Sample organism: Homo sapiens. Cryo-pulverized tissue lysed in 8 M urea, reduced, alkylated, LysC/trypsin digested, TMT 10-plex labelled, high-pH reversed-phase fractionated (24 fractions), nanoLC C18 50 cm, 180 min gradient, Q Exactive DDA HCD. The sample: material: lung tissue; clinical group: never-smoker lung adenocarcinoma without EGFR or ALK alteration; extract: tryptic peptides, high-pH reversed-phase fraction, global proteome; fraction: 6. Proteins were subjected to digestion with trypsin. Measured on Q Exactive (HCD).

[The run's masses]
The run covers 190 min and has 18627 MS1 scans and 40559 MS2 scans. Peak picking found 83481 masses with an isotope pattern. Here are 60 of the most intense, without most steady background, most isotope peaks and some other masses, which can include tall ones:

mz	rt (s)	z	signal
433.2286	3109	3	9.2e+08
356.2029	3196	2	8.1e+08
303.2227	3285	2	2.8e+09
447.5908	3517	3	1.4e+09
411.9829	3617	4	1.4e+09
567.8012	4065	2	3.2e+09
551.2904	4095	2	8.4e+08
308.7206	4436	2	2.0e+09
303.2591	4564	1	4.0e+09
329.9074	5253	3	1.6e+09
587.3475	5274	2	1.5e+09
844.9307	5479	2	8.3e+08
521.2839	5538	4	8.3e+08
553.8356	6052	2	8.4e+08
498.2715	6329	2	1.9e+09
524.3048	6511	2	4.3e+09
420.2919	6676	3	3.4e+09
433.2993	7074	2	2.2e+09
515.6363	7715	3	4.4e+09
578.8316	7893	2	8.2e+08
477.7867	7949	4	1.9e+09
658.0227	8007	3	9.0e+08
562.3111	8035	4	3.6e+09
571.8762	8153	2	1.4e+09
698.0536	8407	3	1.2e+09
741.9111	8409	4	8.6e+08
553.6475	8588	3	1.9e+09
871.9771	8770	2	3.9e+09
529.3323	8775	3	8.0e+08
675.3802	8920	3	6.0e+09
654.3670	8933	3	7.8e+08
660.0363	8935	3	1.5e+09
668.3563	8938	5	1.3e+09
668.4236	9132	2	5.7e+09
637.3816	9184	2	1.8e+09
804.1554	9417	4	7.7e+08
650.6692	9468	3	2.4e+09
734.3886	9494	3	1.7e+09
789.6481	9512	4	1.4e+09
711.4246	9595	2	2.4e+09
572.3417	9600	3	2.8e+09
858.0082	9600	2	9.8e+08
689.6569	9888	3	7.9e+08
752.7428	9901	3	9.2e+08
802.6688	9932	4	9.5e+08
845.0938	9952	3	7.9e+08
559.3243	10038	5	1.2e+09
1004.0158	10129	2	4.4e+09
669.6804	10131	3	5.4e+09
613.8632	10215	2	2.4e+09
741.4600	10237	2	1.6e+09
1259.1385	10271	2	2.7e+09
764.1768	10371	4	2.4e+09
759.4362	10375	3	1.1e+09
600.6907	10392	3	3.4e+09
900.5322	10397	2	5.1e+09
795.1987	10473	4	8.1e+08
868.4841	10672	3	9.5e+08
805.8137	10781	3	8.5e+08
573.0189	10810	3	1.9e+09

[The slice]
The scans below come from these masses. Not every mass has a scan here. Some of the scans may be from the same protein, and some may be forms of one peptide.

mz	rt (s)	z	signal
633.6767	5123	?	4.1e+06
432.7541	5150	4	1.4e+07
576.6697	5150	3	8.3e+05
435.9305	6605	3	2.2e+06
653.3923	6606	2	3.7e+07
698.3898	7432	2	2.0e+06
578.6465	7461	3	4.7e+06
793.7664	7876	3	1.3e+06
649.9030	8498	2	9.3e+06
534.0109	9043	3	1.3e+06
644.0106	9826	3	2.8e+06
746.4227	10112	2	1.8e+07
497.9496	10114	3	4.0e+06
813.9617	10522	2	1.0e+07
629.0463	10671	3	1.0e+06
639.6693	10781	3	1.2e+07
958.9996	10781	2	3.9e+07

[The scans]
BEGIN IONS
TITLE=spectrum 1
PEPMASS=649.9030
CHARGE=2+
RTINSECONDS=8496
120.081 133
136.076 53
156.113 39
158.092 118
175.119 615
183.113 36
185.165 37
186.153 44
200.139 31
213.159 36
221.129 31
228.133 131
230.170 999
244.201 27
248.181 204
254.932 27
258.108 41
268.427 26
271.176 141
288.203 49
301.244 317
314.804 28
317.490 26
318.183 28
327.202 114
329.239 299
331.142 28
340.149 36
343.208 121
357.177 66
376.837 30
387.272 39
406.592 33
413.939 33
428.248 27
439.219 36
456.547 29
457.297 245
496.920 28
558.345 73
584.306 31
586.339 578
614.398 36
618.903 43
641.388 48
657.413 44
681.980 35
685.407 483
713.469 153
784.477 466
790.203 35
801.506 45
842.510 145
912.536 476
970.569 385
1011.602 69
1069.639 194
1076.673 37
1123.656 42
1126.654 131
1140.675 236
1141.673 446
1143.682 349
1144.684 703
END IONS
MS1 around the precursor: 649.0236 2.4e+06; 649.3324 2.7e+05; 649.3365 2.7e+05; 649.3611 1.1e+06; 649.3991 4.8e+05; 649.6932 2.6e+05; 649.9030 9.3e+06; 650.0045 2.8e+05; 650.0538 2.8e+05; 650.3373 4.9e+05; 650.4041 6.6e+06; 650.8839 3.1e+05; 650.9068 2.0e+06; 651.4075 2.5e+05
Ranking:
* (+229.16)-VQEVVQVLR [0.99]
From: Valine--tRNA ligase, mitochondrial (VARS2, Q5ST30)
Identified fragments: 158.09 (y1-NH3), 175.12 (y1), 185.17 (VL-CO internal), 200.14 (VQ-CO internal), 213.16 (VL internal), 228.13 (VQ internal), 230.17 (cleaved tag), 258.11 (QE internal), 271.18 (y2-NH3), 288.20 (y2), 301.24 (a1), 327.20 (VVQ internal), 329.24 (b1), 357.18 (QEV internal), 387.27 (y3), 457.30 (b2), 558.35 (a3), 586.34 (b3), 614.40 (y5), 641.39 (precursor-NH3++), 657.41 (a4), 685.41 (b4), 713.47 (y6), 784.48 (b5), 842.51 (y7), 912.54 (b6), 970.57 (y8), 1011.60 (b7)

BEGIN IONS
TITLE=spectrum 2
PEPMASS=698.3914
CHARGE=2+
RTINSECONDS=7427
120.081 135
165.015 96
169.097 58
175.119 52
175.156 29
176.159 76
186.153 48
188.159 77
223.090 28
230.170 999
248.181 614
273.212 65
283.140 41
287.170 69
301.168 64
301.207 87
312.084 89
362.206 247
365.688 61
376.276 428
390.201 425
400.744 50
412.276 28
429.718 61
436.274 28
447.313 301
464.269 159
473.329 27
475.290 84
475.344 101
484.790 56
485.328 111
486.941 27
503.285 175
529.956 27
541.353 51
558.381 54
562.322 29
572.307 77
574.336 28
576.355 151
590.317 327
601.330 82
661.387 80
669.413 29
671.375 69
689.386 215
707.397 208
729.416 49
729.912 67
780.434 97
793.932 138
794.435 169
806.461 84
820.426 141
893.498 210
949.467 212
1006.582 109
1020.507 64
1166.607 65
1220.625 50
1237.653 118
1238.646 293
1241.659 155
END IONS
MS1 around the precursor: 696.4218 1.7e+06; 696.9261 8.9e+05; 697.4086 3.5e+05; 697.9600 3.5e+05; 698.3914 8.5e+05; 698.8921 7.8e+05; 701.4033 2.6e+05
Ranking:
* (+229.16)-C(+57.02)LSVMEAK(+229.16) [0.99]
From: Alanine--tRNA ligase, cytoplasmic (AARS1, P49588)
Identified fragments: 230.17 (cleaved tag), 362.21 (a1), 376.28 (y1), 390.20 (b1), 447.31 (y2), 475.29 (a2), 503.29 (b2), 562.32 (a3), 572.31 (b3-H2O), 576.36 (y3), 590.32 (b3), 661.39 (a4), 671.38 (b4-H2O), 689.39 (b4), 707.40 (y4), 806.46 (y5), 820.43 (b5), 893.50 (y6), 949.47 (b6), 1006.58 (y7), 1020.51 (b7)

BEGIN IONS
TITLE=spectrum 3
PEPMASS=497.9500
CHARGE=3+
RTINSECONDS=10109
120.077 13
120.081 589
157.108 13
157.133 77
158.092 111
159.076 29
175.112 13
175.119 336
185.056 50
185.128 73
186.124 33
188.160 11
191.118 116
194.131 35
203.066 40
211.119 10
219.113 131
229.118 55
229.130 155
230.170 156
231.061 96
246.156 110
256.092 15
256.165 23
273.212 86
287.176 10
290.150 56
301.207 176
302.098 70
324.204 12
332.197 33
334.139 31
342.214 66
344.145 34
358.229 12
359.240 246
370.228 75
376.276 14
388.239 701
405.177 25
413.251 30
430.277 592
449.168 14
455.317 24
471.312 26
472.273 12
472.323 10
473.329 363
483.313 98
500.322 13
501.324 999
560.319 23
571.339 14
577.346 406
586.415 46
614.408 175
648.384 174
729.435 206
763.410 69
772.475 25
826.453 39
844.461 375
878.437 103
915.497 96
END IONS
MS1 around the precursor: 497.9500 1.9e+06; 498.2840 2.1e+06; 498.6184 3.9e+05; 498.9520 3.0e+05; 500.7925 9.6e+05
Ranking:
* (+229.16)-ASLIDDAFALAR [0.99]
From: Glutamyl aminopeptidase (ENPEP, Q07075)
Identified fragments: 120.08 (F immonium), 157.11 (y1-H2O), 157.13 (AL-CO internal), 158.09 (y1-NH3), 175.12 (y1), 185.13 (AL internal), 191.12 (AF-CO internal), 203.07 (DD-CO internal), 219.11 (AF internal), 229.12 (ID internal), 229.13 (y2-NH3), 230.17 (cleaved tag), 231.06 (DD internal), 246.16 (y2), 256.17 (ALA internal), 273.21 (a1), 290.15 (AFA internal), 301.21 (b1), 302.10 (DDA internal), 332.20 (FAL internal), 334.14 (DAF internal), 342.21 (y3-NH3), 344.15 (IDD internal), 359.24 (y3), 370.23 (b2-H2O), 388.24 (b2), 405.18 (DAFA internal), 413.25 (y4-NH3), 430.28 (y4), 449.17 (DDAF internal), 473.33 (a3), 483.31 (b3-H2O), 501.32 (b3), 560.32 (y5-NH3), 577.35 (y5), 586.42 (a4), 614.41 (b4), 648.38 (y6), 729.44 (b5), 763.41 (y7), 826.45 (b6-H2O), 844.46 (b6), 878.44 (y8), 915.50 (b7)

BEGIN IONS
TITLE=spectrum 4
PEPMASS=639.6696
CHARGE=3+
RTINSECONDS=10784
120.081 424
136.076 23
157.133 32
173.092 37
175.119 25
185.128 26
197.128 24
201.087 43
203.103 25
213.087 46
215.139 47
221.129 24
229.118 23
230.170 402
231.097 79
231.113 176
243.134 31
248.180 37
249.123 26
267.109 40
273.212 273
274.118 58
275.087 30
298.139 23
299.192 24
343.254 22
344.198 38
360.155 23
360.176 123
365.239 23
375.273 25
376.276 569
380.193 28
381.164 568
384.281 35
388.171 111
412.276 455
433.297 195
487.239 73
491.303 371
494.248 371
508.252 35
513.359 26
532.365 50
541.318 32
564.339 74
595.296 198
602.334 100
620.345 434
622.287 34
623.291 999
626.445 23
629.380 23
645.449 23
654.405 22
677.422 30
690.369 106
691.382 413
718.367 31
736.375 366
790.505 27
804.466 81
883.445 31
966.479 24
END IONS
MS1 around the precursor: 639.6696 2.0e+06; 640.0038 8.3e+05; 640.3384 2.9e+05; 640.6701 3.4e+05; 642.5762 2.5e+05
Ranking:
* (+229.16)-C(+47.98)LELFTELAEDK(+229.16) [0.90]
From: Heat shock protein HSP 90-alpha (HSP90AA1, P07900)
Identified fragments: 120.08 (F immonium), 157.13 (LA-CO internal), 173.09 (AE-CO internal), 185.13 (LA internal), 201.09 (AE internal), 203.10 (TE-CO internal), 213.09 (TE-H2O internal), 215.14 (LE-CO internal), 221.13 (FT-CO internal), 230.17 (cleaved tag), 231.10 (TE internal), 231.11 (FT-H2O internal), 243.13 (LE internal), 249.12 (FT internal), 376.28 (y1), 381.16 (b1), 491.30 (y2), 494.25 (b2), 595.30 (a3), 602.33 (y3-H2O), 620.35 (y3), 623.29 (b3), 691.38 (y4), 718.37 (b4-H2O), 736.38 (b4), 804.47 (y5), 883.45 (b5), 966.48 (b6-H2O)

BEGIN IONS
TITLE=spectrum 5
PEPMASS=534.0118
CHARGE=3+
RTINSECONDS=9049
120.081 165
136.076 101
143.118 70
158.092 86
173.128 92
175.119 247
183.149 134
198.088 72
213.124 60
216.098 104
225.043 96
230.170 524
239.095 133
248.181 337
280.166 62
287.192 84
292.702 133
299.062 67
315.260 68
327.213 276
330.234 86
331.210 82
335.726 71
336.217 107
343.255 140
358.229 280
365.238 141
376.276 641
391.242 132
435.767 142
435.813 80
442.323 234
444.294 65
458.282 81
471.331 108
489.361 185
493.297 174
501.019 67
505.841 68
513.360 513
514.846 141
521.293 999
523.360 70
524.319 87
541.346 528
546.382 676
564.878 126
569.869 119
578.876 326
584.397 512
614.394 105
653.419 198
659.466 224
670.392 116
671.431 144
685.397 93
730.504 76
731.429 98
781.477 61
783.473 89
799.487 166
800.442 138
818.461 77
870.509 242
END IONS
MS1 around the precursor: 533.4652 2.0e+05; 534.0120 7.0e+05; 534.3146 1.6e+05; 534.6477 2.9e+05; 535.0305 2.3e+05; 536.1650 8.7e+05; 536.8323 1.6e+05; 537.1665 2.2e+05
Ranking: unassigned

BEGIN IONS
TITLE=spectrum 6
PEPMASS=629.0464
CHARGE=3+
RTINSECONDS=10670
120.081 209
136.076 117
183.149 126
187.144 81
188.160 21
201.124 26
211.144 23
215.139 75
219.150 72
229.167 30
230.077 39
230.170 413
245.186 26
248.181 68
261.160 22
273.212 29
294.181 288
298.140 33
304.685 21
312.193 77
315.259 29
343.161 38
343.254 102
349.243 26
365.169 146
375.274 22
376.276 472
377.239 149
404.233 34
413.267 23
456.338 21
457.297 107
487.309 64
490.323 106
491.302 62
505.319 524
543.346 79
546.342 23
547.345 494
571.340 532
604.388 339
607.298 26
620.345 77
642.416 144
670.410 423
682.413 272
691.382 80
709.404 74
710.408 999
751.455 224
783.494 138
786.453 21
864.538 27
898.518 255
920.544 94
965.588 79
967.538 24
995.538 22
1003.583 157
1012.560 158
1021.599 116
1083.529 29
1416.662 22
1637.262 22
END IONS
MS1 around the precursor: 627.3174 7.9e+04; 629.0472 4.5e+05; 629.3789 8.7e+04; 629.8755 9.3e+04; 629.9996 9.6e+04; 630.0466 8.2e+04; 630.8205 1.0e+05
Ranking:
* (+229.16)-FIGYPITLFVEK(+229.16) [0.99]
From: Heat shock protein HSP 90-alpha (HSP90AA1, P07900) (or a close relative)
Identified fragments: 120.08 (F immonium), 136.08 (Y immonium), 183.15 (PI-CO internal), 187.14 (IT-CO internal), 211.14 (PI internal), 215.14 (IT internal), 230.17 (cleaved tag), 261.16 (LF internal), 294.18 (y3-NH3++), 312.19 (PIT internal), 349.24 (a1), 376.28 (y1), 377.24 (b1), 487.31 (y2-H2O), 490.32 (b2), 505.32 (y2), 547.35 (b3), 604.39 (y3), 682.41 (a4), 710.41 (b4), 751.46 (y4), 864.54 (y5), 920.54 (b6), 965.59 (y6), 1003.58 (b7-H2O), 1021.60 (b7)

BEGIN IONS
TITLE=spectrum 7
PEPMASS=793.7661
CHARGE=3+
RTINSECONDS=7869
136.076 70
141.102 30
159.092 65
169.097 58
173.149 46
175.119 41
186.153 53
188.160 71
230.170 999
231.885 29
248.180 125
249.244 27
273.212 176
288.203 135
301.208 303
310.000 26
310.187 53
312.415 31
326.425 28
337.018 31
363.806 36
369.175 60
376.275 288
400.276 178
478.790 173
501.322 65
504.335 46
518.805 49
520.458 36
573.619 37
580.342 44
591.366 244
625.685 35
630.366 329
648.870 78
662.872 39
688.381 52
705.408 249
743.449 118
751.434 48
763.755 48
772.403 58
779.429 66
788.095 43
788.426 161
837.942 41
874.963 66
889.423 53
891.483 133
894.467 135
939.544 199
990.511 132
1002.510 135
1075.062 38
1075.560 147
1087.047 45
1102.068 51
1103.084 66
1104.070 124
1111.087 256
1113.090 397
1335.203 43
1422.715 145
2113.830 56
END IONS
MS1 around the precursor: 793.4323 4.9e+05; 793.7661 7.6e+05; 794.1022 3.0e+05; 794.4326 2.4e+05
Ranking:
* (+229.16)-AVTELGRPAAEYWNSQK(+229.16) isolated at M+1 [0.99]
From: HLA class II histocompatibility antigen, DP beta 1 chain (HLA-DPB1, P04440)
Identified fragments: 136.08 (Y immonium), 141.10 (PA-CO internal), 159.09 (W immonium), 169.10 (PA internal), 230.17 (cleaved tag), 273.21 (a1), 301.21 (b1), 369.18 (PAAE internal), 376.28 (y1), 400.28 (b2), 478.79 (b7++), 501.32 (b3), 504.34 (y2), 518.81 (b8-NH3++), 591.37 (y3), 630.37 (b4), 662.87 (b11++), 688.38 (y4-NH3), 705.41 (y4), 743.45 (b5), 874.96 (y13++), 891.48 (y5), 894.47 (b14++), 939.54 (b7-NH3), 1422.72 (y10)

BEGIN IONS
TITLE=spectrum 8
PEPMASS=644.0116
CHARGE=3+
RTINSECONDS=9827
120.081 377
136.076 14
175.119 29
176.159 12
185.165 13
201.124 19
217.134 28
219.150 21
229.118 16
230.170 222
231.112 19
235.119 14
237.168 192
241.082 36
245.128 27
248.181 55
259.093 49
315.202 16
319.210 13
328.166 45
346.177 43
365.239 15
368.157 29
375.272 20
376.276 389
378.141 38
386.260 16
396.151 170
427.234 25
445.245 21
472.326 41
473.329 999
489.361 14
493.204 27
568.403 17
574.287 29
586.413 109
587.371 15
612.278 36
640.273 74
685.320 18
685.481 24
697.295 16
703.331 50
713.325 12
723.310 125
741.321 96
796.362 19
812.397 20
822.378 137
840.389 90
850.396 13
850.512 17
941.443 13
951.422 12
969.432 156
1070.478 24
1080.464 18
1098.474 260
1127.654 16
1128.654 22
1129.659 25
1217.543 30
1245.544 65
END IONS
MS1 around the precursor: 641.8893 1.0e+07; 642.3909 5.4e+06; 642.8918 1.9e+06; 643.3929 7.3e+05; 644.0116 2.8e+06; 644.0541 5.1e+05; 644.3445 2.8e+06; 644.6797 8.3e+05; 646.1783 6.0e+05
Ranking: unidentified

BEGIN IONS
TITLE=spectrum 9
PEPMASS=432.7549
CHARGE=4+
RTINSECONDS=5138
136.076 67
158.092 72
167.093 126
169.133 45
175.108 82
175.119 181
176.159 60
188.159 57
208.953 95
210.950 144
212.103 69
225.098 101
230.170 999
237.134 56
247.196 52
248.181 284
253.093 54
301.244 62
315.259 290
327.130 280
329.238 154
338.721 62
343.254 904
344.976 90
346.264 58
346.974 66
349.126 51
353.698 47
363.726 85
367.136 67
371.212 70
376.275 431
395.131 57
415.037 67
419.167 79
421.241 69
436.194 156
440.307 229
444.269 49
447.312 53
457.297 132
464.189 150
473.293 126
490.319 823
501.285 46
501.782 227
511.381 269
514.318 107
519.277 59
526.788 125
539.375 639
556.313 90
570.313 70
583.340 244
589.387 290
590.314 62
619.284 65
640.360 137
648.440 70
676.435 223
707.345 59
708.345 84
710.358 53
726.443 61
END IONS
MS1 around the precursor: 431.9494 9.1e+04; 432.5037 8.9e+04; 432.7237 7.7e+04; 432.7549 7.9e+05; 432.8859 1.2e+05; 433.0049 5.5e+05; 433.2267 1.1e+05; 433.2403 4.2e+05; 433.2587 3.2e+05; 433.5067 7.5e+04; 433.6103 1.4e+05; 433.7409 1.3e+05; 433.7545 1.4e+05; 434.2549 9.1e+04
Ranking:
* (+229.16)-IPVHPNDHVNK(+229.16) [0.99]
From: Fumarate hydratase, mitochondrial (FH, P07954)
Identified fragments: 212.10 (PN internal), 225.10 (DH-CO internal), 230.17 (cleaved tag), 237.13 (VH internal), 253.09 (DH internal), 315.26 (a1), 327.13 (PND internal), 338.72 (b4++), 343.25 (b1), 363.73 (y4++), 367.14 (NDH internal), 376.28 (y1), 421.24 (y5++), 440.31 (b2), 444.27 (b6++), 464.19 (HPND internal), 473.29 (y2-NH3), 490.32 (y2), 501.78 (b7++), 511.38 (a3), 526.79 (y7++), 539.38 (b3), 570.31 (b8++), 589.39 (y3), 648.44 (a4), 676.44 (b4), 726.44 (y4)

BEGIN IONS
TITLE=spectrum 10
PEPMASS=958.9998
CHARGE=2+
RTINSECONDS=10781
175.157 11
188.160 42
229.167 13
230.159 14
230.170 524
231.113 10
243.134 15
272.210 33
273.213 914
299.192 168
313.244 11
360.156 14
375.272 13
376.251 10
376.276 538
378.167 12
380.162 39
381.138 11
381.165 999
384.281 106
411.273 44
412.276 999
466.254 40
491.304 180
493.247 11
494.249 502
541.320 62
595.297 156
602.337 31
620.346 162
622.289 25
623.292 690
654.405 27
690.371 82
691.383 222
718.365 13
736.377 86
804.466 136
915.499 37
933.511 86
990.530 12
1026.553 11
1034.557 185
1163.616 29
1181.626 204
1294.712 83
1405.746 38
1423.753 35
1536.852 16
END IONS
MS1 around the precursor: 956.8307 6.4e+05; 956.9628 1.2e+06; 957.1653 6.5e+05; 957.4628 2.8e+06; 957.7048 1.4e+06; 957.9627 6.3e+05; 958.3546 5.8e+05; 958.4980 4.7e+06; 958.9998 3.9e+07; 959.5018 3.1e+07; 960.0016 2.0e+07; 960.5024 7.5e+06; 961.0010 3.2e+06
Same neutral mass as scan 4, at another charge and at about the same time. Shared peaks include scan 4's b2, b3, b4, y1, y2, y3, y4 and y5.
Ranking:
* (+229.16)-C(+47.98)LELFTELAEDK(+229.16) [0.90]
From: Heat shock protein HSP 90-alpha (HSP90AA1, P07900)
Identified fragments: 230.17 (cleaved tag), 243.13 (LE internal), 360.16 (FTE-H2O internal), 376.28 (y1), 378.17 (FTE internal), 381.17 (b1), 466.25 (a2), 491.30 (y2), 494.25 (b2), 595.30 (a3), 602.34 (y3-H2O), 620.35 (y3), 623.29 (b3), 691.38 (y4), 718.37 (b4-H2O), 736.38 (b4), 804.47 (y5), 915.50 (y6-H2O), 933.51 (y6), 1034.56 (y7), 1163.62 (y8-H2O), 1181.63 (y8), 1294.71 (y9), 1405.75 (y10-H2O), 1423.75 (y10)

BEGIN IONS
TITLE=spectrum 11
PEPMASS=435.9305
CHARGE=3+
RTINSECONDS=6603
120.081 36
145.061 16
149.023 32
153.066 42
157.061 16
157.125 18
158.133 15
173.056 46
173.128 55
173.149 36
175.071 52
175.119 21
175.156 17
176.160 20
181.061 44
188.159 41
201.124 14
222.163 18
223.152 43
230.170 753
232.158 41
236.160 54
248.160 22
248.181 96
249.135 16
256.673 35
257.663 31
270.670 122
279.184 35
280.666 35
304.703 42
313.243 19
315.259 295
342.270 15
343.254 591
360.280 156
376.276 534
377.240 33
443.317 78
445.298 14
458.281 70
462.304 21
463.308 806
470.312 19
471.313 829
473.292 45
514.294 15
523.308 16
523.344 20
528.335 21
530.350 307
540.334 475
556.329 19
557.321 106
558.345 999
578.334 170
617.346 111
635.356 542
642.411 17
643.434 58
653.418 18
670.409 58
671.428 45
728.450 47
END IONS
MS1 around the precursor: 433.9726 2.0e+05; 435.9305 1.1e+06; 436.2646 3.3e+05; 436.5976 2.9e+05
Ranking:
* (+229.16)-IQSLGDSK(+229.16) [0.99]
From: Alanine--tRNA ligase, cytoplasmic (AARS1, P49588)
Identified fragments: 145.06 (GD-CO internal), 173.06 (GD internal), 173.13 (SL-CO internal), 201.12 (SL internal), 223.15 (y2-H2O++), 230.17 (cleaved tag), 232.16 (y2++), 280.67 (y3-H2O++), 315.26 (a1), 343.25 (b1), 376.28 (y1), 443.32 (a2), 445.30 (y2-H2O), 463.31 (y2), 471.31 (b2), 530.35 (a3), 540.33 (b3-H2O), 558.35 (b3), 578.33 (y3), 617.35 (y4-H2O), 635.36 (y4), 643.43 (a4), 653.42 (b4-H2O), 671.43 (b4), 728.45 (b5)

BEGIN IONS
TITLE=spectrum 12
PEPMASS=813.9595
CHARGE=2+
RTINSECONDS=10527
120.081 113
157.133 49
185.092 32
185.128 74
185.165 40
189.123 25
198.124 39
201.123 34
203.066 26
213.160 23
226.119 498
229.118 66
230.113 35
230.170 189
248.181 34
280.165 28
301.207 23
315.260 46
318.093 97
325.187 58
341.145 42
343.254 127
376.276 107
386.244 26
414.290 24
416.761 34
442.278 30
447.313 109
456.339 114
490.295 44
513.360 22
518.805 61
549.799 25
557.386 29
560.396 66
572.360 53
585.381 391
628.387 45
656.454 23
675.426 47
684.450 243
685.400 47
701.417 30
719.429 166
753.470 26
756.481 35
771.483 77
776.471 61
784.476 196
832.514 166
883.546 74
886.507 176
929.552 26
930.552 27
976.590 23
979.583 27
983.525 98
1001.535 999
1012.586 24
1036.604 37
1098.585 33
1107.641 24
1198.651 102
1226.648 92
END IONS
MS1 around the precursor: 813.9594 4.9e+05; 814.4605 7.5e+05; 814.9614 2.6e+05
Ranking:
* (+229.16)-LLEVSDDPQVLAV [0.99]
From: V-type proton ATPase subunit H (ATP6V1H, Q9UI12)
Identified fragments: 157.13 (LA-CO internal), 185.13 (LA internal), 185.17 (VL-CO internal), 189.12 (y2), 198.12 (PQ-CO internal), 201.12 (EV-CO internal), 203.07 (SD internal), 213.16 (VL internal), 226.12 (PQ internal), 229.12 (EV internal), 230.17 (cleaved tag), 315.26 (a1), 318.09 (SDD internal), 325.19 (PQV internal), 341.15 (DPQ internal), 343.25 (b1), 456.34 (b2), 557.39 (a3), 585.38 (b3), 656.45 (a4), 684.45 (b4), 753.47 (b5-H2O), 771.48 (b5), 886.51 (b6), 983.53 (b7-H2O), 1001.54 (b7), 1098.59 (b8), 1198.65 (a9), 1226.65 (b9)

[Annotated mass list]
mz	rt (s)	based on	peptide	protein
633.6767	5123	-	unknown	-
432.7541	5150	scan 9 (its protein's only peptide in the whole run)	(+229.16)-IPVHPNDHVNK(+229.16)	FH (rests on one peptide)
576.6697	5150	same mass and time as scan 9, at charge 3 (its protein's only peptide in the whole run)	(+229.16)-IPVHPNDHVNK(+229.16)	FH (rests on one peptide)
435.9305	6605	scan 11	(+229.16)-IQSLGDSK(+229.16)	AARS1
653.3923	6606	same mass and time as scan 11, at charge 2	(+229.16)-IQSLGDSK(+229.16)	AARS1
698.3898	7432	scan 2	(+229.16)-C(+57.02)LSVMEAK(+229.16)	AARS1
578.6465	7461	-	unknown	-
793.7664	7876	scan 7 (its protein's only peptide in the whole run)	(+229.16)-AVTELGRPAAEYWNSQK(+229.16) isolated at M+1	HLA-DPB1 (rests on one peptide)
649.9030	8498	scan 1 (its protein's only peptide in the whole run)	(+229.16)-VQEVVQVLR	VARS2 (rests on one peptide)
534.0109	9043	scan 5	unknown	-
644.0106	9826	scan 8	unknown	-
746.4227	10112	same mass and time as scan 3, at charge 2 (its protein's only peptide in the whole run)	(+229.16)-ASLIDDAFALAR	ENPEP (rests on one peptide)
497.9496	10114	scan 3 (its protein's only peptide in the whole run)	(+229.16)-ASLIDDAFALAR	ENPEP (rests on one peptide)
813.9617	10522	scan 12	(+229.16)-LLEVSDDPQVLAV	ATP6V1H
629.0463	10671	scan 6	(+229.16)-FIGYPITLFVEK(+229.16)	HSP90AA1 (or a close relative)
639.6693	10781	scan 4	(+229.16)-C(+47.98)LELFTELAEDK(+229.16)	HSP90AA1
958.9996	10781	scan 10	(+229.16)-C(+47.98)LELFTELAEDK(+229.16)	HSP90AA1

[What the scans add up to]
- Scans 2 and 11: 2 peptides of Alanine--tRNA ligase, cytoplasmic (AARS1, P49588). These scans cover residues 397-404 and 773-780 of its 968 residues.
- Scans 4, 6 and 10: 2 peptides of Heat shock protein HSP 90-alpha (HSP90AA1, P07900). These scans cover residues 213-224 and 420-431 of its 732 residues. 1 of the peptides could also come from a close relative.